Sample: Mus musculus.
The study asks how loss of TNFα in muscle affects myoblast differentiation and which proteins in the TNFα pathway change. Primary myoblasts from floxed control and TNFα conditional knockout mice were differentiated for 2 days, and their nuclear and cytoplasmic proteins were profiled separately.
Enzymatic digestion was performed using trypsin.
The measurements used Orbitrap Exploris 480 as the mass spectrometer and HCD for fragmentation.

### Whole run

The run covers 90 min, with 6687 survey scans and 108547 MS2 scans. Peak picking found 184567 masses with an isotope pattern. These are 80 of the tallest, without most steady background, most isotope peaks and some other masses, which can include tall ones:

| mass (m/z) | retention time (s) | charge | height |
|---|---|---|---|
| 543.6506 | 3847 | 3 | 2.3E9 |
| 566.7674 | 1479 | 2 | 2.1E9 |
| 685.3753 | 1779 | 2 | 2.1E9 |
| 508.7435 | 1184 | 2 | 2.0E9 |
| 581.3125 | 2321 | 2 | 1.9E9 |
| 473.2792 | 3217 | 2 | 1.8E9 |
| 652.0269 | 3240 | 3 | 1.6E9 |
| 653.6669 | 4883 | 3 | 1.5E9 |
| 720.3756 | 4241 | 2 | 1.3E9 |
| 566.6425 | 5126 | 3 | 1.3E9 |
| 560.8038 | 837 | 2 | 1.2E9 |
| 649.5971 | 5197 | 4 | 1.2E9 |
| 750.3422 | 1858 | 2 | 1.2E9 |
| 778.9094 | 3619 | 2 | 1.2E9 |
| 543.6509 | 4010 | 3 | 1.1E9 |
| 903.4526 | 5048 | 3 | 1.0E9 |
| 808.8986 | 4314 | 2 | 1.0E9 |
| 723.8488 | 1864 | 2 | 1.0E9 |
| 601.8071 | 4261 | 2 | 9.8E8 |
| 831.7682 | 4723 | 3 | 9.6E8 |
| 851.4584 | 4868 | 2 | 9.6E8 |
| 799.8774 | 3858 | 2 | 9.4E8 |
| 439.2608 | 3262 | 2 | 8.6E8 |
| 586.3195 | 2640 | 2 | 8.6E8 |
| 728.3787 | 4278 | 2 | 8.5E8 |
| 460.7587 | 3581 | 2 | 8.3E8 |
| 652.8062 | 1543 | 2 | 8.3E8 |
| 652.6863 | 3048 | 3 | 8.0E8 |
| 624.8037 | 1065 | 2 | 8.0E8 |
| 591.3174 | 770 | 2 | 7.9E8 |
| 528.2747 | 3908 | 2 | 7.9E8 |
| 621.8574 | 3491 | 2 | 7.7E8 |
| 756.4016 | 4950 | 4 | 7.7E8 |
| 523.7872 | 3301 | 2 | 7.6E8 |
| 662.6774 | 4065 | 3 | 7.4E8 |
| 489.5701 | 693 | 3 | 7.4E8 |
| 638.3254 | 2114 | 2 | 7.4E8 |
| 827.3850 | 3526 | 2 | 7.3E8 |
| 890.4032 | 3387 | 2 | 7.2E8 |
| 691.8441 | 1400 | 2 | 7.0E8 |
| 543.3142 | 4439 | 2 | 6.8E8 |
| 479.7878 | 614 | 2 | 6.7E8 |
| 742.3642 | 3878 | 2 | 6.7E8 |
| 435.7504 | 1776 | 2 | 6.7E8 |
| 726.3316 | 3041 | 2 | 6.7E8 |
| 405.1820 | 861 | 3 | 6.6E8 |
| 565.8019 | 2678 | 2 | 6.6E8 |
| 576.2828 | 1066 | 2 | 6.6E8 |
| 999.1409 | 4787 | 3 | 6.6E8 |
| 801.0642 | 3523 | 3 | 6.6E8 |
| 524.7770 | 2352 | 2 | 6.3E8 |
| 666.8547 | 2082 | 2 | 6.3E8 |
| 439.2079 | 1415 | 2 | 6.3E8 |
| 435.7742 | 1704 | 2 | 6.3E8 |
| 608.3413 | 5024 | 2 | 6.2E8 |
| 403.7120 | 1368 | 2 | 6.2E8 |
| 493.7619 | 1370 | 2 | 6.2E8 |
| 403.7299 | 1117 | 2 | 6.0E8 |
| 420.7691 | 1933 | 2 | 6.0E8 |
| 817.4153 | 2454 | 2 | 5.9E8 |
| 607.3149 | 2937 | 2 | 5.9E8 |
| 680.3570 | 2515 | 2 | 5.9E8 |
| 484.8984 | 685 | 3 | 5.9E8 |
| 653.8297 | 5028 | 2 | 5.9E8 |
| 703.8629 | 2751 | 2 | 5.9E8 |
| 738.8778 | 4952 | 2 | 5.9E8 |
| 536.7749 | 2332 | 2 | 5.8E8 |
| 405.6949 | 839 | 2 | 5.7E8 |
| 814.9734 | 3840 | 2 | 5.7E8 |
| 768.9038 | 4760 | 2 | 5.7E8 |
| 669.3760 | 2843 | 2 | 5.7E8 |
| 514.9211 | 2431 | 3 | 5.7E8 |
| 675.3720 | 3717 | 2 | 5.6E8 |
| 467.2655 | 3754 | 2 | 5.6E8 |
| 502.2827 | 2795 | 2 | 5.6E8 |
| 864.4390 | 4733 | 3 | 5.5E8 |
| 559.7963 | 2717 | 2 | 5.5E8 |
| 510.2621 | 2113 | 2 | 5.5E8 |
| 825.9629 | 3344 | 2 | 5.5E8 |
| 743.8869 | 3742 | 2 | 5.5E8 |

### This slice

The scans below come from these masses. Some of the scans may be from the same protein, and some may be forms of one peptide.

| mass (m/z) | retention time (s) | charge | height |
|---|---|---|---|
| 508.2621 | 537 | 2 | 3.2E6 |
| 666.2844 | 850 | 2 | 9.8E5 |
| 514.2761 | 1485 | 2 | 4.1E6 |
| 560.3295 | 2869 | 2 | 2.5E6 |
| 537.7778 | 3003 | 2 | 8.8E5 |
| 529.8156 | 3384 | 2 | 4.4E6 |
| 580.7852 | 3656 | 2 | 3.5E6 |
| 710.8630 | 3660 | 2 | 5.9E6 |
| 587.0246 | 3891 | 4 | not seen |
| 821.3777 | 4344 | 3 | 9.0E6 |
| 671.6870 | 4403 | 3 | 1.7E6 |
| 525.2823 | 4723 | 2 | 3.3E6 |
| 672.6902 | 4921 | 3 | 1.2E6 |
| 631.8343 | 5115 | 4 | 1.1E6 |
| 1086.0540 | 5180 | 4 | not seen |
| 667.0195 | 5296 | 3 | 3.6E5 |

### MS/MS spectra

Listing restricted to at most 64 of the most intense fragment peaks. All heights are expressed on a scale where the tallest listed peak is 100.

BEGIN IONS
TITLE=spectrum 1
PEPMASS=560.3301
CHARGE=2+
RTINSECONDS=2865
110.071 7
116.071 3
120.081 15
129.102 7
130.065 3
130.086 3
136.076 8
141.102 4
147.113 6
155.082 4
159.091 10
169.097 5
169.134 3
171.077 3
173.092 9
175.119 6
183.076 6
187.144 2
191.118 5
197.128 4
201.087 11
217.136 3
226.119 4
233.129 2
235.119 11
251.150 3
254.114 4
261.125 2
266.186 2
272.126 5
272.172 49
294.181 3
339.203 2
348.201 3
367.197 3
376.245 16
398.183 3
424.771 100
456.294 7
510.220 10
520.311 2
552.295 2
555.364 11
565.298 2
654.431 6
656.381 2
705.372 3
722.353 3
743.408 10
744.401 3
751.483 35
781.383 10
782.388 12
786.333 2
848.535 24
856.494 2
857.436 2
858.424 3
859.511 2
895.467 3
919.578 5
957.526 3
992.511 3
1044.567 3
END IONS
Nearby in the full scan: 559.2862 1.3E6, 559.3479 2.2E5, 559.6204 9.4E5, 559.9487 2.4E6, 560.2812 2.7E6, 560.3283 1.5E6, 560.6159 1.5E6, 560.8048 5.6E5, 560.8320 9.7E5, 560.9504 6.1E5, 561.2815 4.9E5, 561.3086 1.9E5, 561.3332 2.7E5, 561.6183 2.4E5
Proposed sequence: EAAPPVVAIPR (confidence 99%)
Protein: Cullin-7 (Cul7, Q8VE73)
Marked peaks: internal AP-28 (141.102) | internal AP (169.097) | internal PV-28 (169.134) | a2 (173.092) | y1 (175.119) | b2-18 (183.076) | internal PV (197.128) | b2 (201.087) | b3-18 (254.114) | b3 (272.126) | y2 (272.172) | internal PPV (294.181) | y7^2+ (376.245) | y8^2+ (424.771) | y4 (456.294) | y5 (555.364) | b6 (565.298) | y6 (654.431) | y7 (751.483) | y8 (848.535) | y9 (919.578)

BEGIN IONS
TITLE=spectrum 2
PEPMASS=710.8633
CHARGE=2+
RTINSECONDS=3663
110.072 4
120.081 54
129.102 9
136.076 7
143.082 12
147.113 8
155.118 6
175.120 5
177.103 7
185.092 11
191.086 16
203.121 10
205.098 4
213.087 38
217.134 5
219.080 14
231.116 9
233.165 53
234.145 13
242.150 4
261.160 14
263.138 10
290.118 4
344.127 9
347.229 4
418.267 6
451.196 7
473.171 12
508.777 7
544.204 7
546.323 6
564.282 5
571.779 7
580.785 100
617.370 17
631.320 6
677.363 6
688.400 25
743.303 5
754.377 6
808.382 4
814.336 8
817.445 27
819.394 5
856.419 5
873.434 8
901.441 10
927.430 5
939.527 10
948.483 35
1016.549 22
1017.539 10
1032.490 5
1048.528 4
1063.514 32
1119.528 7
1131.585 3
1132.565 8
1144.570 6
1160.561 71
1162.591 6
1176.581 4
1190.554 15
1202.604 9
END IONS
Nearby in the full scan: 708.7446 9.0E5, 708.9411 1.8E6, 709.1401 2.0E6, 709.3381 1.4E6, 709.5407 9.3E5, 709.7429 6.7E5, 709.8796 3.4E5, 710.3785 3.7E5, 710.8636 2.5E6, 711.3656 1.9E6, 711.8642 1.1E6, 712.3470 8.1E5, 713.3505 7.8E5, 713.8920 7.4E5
Proposed sequence: FLPDMEAAQALSK (confidence 99%)
Protein: Cullin-7 (Cul7, Q8VE73)
Marked peaks: Imm-F (120.081) | y1-18 (129.102) | internal AA (143.082) | y1 (147.113) | internal PD-28 (185.092) | internal PD (213.087) | a2 (233.165) | y2 (234.145) | b2 (261.160) | internal PDM (344.127) | y3 (347.229) | y4 (418.267) | internal PDME (473.171) | y5 (546.323) | y11-18^2+ (571.779) | y11^2+ (580.785) | y7 (688.400) | y8 (817.445) | y9 (948.483) | y10 (1063.514) | y11 (1160.561)

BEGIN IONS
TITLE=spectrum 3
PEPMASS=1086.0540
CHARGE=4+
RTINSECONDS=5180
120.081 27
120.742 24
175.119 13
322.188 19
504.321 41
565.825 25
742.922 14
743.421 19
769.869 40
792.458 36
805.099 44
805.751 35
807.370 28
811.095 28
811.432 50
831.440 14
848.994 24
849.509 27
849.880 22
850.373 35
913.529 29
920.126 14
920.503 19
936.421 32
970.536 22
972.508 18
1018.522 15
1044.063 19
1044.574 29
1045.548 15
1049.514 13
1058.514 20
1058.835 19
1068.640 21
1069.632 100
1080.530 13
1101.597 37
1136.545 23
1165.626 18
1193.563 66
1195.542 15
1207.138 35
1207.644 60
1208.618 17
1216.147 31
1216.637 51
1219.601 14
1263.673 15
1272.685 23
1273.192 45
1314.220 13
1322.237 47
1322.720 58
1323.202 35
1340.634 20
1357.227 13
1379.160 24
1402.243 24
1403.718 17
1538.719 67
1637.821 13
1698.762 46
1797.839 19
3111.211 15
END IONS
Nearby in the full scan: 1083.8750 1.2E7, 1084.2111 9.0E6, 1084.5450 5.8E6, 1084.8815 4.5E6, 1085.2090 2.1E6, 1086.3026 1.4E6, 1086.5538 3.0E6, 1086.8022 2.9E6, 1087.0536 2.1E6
Proposed sequence: RPFLAPHTPLPSGLVLENFDQTIVC(cam)PTFGSLENQQDFR (confidence 98%)
Protein: a variant or close relative of Anoctamin-6 (Ano6, Q6P9J9)
Marked peaks: Imm-F (120.081) | y1 (175.119) | y2 (322.188) | b10^2+ (565.825) | b14^2+ (742.922) | b14^2+ iso1 (743.421) | y13^2+ (769.869) | b15^2+ (792.458) | y6 (807.370) | b22^3+ (811.095) | b22^3+ iso1 (811.432) | b16^2+ (848.994) | y14^2+ (849.880) | b17^2+ (913.529) | b8 (920.503) | y7 (936.421) | b18^2+ (970.536) | b19^2+ (1044.063) | y8 (1049.514) | b20^2+ (1101.597) | y9 (1136.545) | b21^2+ (1165.626) | y10 (1193.563) | b22-18^2+ (1207.138) | b22-17^2+ (1207.644) | b22^2+ (1216.147) | b23-18^2+ (1263.673) | b23^2+ (1272.685) | b23^2+ iso1 (1273.192) | b24^2+ (1322.237) | y11 (1340.634) | b25^2+ (1402.243) | y13 (1538.719) | b30-18^2+ (1637.821) | y14 (1698.762) | y15 (1797.839)

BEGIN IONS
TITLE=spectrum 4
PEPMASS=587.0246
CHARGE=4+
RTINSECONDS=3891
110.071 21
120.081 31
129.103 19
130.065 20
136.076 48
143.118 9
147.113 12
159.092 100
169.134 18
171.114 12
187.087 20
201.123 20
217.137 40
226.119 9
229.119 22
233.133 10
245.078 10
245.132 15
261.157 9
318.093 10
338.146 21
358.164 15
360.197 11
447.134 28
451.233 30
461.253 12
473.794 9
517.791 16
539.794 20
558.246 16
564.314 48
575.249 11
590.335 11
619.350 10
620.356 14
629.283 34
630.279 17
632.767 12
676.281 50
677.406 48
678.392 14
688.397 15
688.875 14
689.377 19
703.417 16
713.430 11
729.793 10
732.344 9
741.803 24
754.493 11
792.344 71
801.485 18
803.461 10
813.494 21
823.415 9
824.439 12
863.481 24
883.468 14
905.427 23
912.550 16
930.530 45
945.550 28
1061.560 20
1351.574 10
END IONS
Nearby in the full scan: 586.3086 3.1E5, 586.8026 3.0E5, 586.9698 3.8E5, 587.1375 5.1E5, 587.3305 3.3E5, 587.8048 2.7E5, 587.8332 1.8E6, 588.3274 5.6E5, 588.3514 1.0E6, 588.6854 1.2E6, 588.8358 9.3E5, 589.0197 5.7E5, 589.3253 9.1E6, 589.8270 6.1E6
Proposed sequence: AEHILLWMSDDEIYANC(cam)HK (confidence 99%)
Protein: Cullin-7 (Cul7, Q8VE73)
Marked peaks: Imm-H (110.071) | y1-18 (129.103) | Imm-Y (136.076) | y1 (147.113) | Imm-W (159.092) | b4^2+ (226.119) | internal DE (245.078) | internal SDD (318.093) | b3 (338.146) | internal SDDE (447.134) | b4 (451.233) | y4 (558.246) | b5 (564.314) | y9^2+ (575.249) | y5 (629.283) | y10^2+ (632.767) | y11^2+ (676.281) | b6 (677.406) | y12^2+ (741.803) | y6 (792.344) | b7 (863.481) | y7 (905.427) | y11 (1351.574)
Probably mixed in: VEEIIC(cam)GLIK (2+), giving b2 (229.119) | b3 (358.164) | y5 (590.335) | y6 (703.417) | y8 (945.550)

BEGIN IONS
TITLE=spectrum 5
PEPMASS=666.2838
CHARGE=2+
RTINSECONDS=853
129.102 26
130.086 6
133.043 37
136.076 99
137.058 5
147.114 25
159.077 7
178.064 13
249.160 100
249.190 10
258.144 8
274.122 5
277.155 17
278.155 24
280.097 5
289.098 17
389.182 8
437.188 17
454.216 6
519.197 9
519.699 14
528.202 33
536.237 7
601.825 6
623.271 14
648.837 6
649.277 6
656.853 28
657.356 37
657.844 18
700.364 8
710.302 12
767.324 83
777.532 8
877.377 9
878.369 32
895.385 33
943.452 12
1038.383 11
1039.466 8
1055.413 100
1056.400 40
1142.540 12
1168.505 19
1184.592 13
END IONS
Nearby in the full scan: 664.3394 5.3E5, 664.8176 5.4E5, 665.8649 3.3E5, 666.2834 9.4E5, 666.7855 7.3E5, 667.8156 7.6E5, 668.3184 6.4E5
Proposed sequence: YLC(cam)QGSSEEMK (confidence 99%)
Protein: Cullin-7 (Cul7, Q8VE73)
Marked peaks: y1-18 (129.102) | y1-17 (130.086) | Imm-C(cam) (133.043) | Imm-Y (136.076) | y1 (147.114) | a2 (249.160) | internal LC(cam) (274.122) | b2 (277.155) | y2 (278.155) | internal C(cam)Q (289.098) | y3-18 (389.182) | b3 (437.188) | y9-18^2+ (519.197) | y9-17^2+ (519.699) | y9^2+ (528.202) | y4 (536.237) | y5 (623.271) | y6 (710.302) | y7 (767.324) | y8-18 (877.377) | y8-17 (878.369) | y8 (895.385) | y9-17 (1038.383) | y9 (1055.413) | y10 (1168.505)

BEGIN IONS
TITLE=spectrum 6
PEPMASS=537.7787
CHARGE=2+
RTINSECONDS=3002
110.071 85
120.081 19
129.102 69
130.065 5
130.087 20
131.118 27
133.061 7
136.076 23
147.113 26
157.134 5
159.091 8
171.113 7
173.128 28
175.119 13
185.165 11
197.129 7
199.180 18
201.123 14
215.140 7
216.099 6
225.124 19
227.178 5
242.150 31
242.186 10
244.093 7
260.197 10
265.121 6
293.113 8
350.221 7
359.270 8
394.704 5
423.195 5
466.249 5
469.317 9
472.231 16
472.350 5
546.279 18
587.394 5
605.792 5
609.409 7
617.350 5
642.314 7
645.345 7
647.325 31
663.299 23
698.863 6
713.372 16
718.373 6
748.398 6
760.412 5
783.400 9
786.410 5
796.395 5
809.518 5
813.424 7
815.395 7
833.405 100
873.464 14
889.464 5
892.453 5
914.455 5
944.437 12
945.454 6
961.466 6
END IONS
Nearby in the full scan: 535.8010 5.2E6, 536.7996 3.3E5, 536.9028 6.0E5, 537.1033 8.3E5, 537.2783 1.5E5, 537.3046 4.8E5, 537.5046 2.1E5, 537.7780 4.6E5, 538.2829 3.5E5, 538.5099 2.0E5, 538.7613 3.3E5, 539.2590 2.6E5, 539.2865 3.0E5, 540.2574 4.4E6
Proposed sequence: LQWTWQGR (confidence 99%)
Protein: Cullin-7 (Cul7, Q8VE73)
Marked peaks: Imm-W (159.091) | y1 (175.119) | b2-17 (225.124) | b2 (242.150) | y7-18^2+ (472.231) | y4 (546.279) | y5 (647.325) | y6-18 (815.395) | y6 (833.405) | y7-17 (944.437) | y7 (961.466)

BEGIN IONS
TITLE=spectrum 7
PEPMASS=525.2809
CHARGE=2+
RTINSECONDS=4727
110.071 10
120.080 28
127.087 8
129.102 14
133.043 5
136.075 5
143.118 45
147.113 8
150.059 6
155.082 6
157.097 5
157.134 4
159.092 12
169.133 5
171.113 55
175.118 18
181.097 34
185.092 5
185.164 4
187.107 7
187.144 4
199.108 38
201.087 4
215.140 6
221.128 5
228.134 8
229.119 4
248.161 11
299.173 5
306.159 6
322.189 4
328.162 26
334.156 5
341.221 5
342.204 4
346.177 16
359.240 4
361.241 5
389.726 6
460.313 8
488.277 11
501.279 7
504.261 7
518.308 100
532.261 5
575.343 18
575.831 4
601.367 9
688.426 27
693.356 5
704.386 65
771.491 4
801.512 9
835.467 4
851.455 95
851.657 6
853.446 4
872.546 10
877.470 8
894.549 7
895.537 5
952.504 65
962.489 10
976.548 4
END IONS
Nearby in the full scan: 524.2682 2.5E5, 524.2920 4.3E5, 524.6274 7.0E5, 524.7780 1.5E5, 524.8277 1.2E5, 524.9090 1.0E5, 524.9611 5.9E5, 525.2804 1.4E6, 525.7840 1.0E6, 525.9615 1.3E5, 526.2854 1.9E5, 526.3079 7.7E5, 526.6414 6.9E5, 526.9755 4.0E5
Proposed sequence: PTFWPVFR (confidence 99%)
Protein: Cullin-7 (Cul7, Q8VE73)
Marked peaks: Imm-F (120.080) | Imm-W (159.092) | a2 (171.113) | y1 (175.118) | b2-18 (181.097) | b2 (199.108) | internal FW-28 (306.159) | y2 (322.189) | b3-18 (328.162) | internal FW (334.156) | b3 (346.177) | y4-17 (501.279) | a4 (504.261) | y4 (518.308) | b4 (532.261) | y5 (704.386) | y6 (851.455) | y7 (952.504)

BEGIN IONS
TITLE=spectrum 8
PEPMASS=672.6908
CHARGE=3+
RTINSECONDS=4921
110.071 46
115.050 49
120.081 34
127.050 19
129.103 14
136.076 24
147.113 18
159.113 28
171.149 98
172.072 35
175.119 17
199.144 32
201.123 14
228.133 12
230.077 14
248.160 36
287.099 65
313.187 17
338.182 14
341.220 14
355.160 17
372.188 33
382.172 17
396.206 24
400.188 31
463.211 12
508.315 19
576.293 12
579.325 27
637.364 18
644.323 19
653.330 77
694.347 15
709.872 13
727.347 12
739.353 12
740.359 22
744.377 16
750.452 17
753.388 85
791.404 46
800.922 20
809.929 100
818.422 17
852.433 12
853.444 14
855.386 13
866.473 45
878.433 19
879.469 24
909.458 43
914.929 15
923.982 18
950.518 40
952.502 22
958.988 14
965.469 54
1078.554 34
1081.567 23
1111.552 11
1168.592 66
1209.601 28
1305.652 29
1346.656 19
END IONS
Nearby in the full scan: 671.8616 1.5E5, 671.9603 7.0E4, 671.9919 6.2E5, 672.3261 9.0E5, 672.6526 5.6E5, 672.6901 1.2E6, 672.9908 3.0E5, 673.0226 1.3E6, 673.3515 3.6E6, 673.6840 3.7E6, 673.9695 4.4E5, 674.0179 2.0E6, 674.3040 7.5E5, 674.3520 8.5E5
Proposed sequence: VVNLLMHMLSSPDYQIR (confidence 90%)
Protein: Cullin-7 (Cul7, Q8VE73)
Marked peaks: Imm-H (110.071) | Imm-Y (136.076) | a2 (171.149) | y1 (175.119) | b2 (199.144) | b3 (313.187) | internal NLL (341.220) | y6^2+ (396.206) | y4 (579.325) | y5 (694.347) | y12^2+ (739.353) | y6 (791.404) | y14^2+ (852.433) | y7 (878.433) | y15^2+ (909.458) | y16^2+ (958.988) | y8 (965.469) | y9 (1078.554) | y10 (1209.601) | y11 (1346.656)
Probably mixed in: GGGDLLSIHSMAELEFITK (3+), giving b2 (115.050) | y1 (147.113) | b3 (172.072) | y2 (248.160) | b4 (287.099) | y4 (508.315) | y8 (950.518) | y9 (1081.567) | y10 (1168.592) | y11 (1305.652)

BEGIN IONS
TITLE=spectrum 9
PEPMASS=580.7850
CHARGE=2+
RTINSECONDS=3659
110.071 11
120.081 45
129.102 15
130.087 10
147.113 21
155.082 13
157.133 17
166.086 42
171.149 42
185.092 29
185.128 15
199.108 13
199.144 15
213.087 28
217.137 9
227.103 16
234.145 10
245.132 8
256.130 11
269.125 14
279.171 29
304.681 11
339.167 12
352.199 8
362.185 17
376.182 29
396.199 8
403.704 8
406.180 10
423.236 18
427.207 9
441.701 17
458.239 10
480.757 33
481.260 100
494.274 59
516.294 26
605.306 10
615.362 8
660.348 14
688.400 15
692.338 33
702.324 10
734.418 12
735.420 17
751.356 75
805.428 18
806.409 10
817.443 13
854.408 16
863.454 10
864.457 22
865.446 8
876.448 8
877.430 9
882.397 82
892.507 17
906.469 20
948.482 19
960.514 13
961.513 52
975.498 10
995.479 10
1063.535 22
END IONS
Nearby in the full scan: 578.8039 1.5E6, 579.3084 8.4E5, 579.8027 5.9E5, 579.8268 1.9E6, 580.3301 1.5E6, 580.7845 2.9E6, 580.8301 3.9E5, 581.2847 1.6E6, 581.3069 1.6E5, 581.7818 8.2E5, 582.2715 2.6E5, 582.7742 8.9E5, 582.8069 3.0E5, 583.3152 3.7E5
Relative to scan 2, the neutral mass is about 260.16 Da lighter. The peaks in common include that scan's y1, y2, y7, y8 and y9.
Proposed sequence: PDMEAAQALSK (confidence 85%); alternatively other (confidence 15%)
Protein: Cullin-7 (Cul7, Q8VE73)
Marked peaks: y1-18 (129.102) | y1-17 (130.087) | y1 (147.113) | a2 (185.092) | b2 (213.087) | y2 (234.145) | y7 (688.400) | y8 (817.443) | y9 (948.482)

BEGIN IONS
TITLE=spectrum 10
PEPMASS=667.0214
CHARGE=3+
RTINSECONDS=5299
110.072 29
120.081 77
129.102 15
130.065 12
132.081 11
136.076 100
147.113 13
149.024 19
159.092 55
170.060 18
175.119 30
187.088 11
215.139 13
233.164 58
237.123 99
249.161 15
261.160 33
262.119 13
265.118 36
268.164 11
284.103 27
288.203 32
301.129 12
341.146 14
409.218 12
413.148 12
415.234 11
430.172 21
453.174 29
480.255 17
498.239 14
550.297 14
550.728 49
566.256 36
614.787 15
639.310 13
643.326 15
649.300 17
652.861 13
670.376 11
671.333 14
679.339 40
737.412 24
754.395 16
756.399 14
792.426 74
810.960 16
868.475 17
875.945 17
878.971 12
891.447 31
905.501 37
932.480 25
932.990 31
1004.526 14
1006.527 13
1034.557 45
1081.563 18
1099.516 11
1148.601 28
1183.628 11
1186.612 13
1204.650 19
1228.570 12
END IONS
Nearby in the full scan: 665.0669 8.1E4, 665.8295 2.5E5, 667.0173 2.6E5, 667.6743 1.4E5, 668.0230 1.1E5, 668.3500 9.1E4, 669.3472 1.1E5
Proposed sequence: YTNFGIVSLIHGDFFIR (confidence 99%)
Protein: Acyl-CoA:lysophosphatidylglycerol acyltransferase 1 (Lpgat1, Q91YX5)
Marked peaks: Imm-H (110.072) | Imm-F (120.081) | Imm-Y (136.076) | y1 (175.119) | a2 (237.123) | b2 (265.118) | y2 (288.203) | b12-17^2+ (643.326) | y13^2+ (737.412) | y6 (754.395) | y7 (891.447) | y8 (1004.526) | y10 (1204.650)

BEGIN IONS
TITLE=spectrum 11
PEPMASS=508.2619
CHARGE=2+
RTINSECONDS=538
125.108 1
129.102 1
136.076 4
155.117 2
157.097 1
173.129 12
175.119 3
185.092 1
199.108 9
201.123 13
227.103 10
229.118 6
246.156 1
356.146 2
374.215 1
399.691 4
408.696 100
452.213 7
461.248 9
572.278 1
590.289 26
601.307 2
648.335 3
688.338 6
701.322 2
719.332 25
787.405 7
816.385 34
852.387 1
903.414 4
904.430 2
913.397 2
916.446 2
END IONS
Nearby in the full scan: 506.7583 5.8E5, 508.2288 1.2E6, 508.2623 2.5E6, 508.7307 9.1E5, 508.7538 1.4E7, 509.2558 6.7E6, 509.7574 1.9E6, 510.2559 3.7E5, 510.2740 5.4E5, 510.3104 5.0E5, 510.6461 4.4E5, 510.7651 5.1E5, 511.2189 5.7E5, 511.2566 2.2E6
Proposed sequence: VEVSSNPQR (confidence 90%)
Protein: Cullin-7 (Cul7, Q8VE73)
Marked peaks: y1 (175.119) | a2 (201.123) | b2 (229.118) | y5 (601.307) | y6 (688.338) | y7 (787.405) | y8 (916.446)
Probably mixed in: LSPEESQAR (2+), giving y2 (246.156) | y3 (374.215) | y4 (461.248) | y5 (590.289) | y6 (719.332) | y7 (816.385) | y8 (903.414)

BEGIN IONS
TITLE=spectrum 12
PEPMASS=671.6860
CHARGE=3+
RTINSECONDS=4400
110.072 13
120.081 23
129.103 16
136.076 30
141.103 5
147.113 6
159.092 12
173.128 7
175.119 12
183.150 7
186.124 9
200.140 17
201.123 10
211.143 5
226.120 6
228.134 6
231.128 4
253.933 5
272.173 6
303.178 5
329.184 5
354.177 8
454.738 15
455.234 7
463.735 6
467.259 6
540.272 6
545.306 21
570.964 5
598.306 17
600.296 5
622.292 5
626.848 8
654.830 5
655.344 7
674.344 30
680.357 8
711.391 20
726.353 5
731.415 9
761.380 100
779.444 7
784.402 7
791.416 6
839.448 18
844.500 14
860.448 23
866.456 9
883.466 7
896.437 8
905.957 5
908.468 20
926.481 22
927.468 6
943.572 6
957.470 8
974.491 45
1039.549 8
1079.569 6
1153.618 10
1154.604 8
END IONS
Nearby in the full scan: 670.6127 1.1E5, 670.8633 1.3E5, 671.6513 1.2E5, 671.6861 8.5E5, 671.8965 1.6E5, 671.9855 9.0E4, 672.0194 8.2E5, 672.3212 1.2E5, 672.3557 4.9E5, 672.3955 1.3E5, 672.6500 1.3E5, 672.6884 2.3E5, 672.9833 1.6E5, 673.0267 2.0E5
Proposed sequence: LPQQMLQSLNVSEELQR (confidence 98%)
Protein: Cullin-7 (Cul7, Q8VE73)
Marked peaks: internal SL-28 (173.128) | y1 (175.119) | a2 (183.150) | internal LN-28 (200.140) | internal SL (201.123) | b2 (211.143) | internal PQ (226.120) | internal LN (228.134) | y2 (303.178) | internal LQS (329.184) | internal PQQ (354.177) | b4 (467.259) | y4 (545.306) | b5 (598.306) | y5 (674.344) | b6 (711.391) | y6 (761.380) | b7 (839.448) | y7 (860.448) | b8-18 (908.468) | b8 (926.481) | y8-17 (957.470) | y8 (974.491) | b9 (1039.549) | b10 (1153.618)

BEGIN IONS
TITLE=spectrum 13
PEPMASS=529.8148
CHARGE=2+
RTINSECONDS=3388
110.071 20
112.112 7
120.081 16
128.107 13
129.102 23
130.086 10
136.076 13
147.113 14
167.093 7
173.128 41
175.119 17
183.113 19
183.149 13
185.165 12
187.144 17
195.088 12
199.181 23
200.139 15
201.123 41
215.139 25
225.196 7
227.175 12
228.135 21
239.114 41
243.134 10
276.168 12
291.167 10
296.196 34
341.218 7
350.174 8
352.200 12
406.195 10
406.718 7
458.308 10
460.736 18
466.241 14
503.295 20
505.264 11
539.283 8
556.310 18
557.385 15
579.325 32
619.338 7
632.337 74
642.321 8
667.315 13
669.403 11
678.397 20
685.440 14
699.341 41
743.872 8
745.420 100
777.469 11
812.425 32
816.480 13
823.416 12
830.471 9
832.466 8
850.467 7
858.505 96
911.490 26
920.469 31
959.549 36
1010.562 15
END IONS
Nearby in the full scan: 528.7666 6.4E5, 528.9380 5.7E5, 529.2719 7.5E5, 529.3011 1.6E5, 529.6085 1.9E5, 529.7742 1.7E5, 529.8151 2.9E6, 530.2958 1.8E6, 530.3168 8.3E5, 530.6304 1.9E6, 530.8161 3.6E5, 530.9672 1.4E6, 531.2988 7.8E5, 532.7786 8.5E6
Proposed sequence: VTLLENLTR (confidence 99%)
Protein: Cullin-7 (Cul7, Q8VE73) (or a close relative)
Marked peaks: a2 (173.128) | y1 (175.119) | b2-18 (183.113) | b2 (201.123) | y2 (276.168) | b3-18 (296.196) | y4 (503.295) | y5 (632.337) | y6 (745.420) | y7 (858.505) | y8 (959.549)

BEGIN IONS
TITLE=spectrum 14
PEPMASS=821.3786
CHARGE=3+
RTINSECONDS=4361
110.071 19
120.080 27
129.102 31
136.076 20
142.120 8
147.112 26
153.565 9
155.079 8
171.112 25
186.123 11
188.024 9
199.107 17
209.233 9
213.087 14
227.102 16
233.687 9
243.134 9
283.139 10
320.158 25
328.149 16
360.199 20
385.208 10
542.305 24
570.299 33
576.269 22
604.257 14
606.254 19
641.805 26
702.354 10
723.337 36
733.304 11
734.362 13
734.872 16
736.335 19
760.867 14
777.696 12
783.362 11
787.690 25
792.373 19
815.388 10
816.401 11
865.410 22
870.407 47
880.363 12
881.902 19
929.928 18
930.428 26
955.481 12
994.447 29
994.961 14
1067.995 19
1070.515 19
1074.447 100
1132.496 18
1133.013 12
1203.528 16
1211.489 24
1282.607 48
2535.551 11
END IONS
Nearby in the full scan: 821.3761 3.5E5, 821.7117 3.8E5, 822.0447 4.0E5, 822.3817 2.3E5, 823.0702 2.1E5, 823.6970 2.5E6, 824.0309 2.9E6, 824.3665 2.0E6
Proposed sequence: TPEFEEFN(deam)GKPDSLFFTDGQR (confidence 99%)
Protein: Anoctamin-6 (Ano6, Q6P9J9)
Marked peaks: Imm-F (120.080) | a2 (171.112) | internal GK (186.123) | b2 (199.107) | internal PD (213.087) | internal PE (227.102) | b3 (328.149) | y3 (360.199) | y5 (576.269) | b5 (604.257) | y11^2+ (641.805) | y6 (723.337) | b6 (733.304) | y13^2+ (734.362) | y14-17^2+ (783.362) | y20^3+ (787.690) | y15^2+ (865.410) | y7 (870.407) | b7 (880.363) | y16^2+ (929.928) | y16^2+ iso1 (930.428) | b17^2+ (994.447) | y18^2+ (1067.995) | y9 (1070.515) | y19^2+ (1132.496) | y11 (1282.607)

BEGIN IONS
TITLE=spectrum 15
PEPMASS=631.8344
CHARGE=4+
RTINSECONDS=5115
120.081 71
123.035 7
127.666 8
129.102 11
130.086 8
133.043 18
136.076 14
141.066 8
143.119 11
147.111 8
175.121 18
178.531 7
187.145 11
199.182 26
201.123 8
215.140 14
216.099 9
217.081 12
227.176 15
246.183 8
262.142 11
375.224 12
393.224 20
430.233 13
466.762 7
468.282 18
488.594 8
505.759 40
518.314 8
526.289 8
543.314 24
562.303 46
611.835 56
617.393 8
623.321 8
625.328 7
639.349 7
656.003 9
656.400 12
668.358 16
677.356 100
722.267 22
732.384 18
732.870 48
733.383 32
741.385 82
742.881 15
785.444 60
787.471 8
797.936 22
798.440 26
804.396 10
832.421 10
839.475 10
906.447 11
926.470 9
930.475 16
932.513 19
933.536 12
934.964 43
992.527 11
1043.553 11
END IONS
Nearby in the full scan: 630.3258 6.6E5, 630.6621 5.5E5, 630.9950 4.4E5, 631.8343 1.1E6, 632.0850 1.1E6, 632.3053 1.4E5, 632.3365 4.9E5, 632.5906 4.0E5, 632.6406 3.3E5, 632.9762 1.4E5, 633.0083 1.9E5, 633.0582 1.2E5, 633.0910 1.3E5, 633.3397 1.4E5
Proposed sequence: LTTNILGGC(cam)IQMVLGQIEDHRR (confidence 99%)
Protein: Cullin-7 (Cul7, Q8VE73)
Marked peaks: Imm-C(cam) (133.043) | y1 (175.121) | a2 (187.145) | internal IL-28 (199.182) | b2 (215.140) | internal TN (216.099) | internal IL (227.176) | b4 (430.233) | y3 (468.282) | y8^2+ (505.759) | b5-17 (526.289) | b5 (543.314) | y9^2+ (562.303) | y10^2+ (611.835) | b6 (656.400) | y11-18^2+ (668.358) | y11^2+ (677.356) | y12-18^2+ (732.384) | y12-17^2+ (732.870) | y12^2+ (741.385) | y13^2+ (797.936) | y13^2+ iso1 (798.440) | y15^2+ (906.447) | b9 (930.475) | y16^2+ (934.964) | b10 (1043.553)

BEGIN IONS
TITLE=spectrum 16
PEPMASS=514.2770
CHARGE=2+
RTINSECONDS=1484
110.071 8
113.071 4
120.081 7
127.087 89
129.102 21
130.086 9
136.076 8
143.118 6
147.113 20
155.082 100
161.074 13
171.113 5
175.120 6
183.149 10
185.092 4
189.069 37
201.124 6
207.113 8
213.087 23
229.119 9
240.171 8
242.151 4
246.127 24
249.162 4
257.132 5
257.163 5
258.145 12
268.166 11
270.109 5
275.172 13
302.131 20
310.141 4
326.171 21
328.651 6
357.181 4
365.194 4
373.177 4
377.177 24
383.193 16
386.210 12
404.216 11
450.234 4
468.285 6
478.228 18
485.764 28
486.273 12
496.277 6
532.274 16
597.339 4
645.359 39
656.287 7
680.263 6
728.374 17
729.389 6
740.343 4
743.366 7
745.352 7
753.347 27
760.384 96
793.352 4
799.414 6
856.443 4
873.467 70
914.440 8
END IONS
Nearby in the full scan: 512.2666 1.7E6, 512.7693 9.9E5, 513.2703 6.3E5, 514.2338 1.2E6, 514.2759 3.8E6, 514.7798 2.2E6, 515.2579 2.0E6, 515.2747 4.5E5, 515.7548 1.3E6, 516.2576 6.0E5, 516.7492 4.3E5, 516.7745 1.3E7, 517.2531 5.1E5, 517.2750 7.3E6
Proposed sequence: GPLDLQEQK (confidence 99%)
Protein: Cullin-7 (Cul7, Q8VE73)
Marked peaks: a2 (127.087) | y1-18 (129.102) | y1-17 (130.086) | y1 (147.113) | b2 (155.082) | internal LD-28 (201.124) | internal LD (229.119) | a3 (240.171) | internal LQ (242.151) | y2-18 (257.163) | y2-17 (258.145) | b3 (268.166) | y2 (275.172) | internal PLD (326.171) | b4 (383.193) | y3 (404.216) | a5 (468.285) | y8^2+ (485.764) | b5 (496.277) | y4 (532.274) | y5 (645.359) | y6 (760.384) | y7-17 (856.443) | y7 (873.467)

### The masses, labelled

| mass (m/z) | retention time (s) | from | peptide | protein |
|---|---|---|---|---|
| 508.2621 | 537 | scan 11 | VEVSSNPQR | Cul7 |
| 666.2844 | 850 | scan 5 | YLC(cam)QGSSEEMK | Cul7 |
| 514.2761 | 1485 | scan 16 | GPLDLQEQK | Cul7 |
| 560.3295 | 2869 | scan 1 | EAAPPVVAIPR | Cul7 |
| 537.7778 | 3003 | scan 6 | LQWTWQGR | Cul7 |
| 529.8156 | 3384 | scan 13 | VTLLENLTR | Cul7 (or a close relative) |
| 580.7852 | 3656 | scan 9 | PDMEAAQALSK | Cul7 |
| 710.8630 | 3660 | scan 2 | FLPDMEAAQALSK | Cul7 |
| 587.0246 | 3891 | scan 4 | AEHILLWMSDDEIYANC(cam)HK | Cul7 |
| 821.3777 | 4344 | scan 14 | TPEFEEFN(deam)GKPDSLFFTDGQR | Ano6 |
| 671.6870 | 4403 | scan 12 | LPQQMLQSLNVSEELQR | Cul7 |
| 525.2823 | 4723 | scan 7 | PTFWPVFR | Cul7 |
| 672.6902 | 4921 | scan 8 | VVNLLMHMLSSPDYQIR | Cul7 |
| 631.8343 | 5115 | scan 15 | LTTNILGGC(cam)IQMVLGQIEDHRR | Cul7 |
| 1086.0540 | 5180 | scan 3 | RPFLAPHTPLPSGLVLENFDQTIVC(cam)PTFGSLENQQDFR | a variant or close relative of Ano6 |
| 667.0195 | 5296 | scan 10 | YTNFGIVSLIHGDFFIR | Lpgat1 |

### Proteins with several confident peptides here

- Scans 1, 2, 4, 5, 6, 7, 8, 9, 11, 12, 13, 15 and 16: 13 peptides of Cullin-7 (Cul7, Q8VE73). These scans cover residues 61-79, 160-176, 768-789, 805-815, 823-831, 911-919, 950-957, 1007-1019, 1086-1096, 1279-1295, 1437-1444 and 1501-1509 of its 1689 residues. 1 of the peptides could also come from a close relative.
- Scans 3 and 14: 2 peptides of Anoctamin-6 (Ano6, Q6P9J9) or of its close relatives.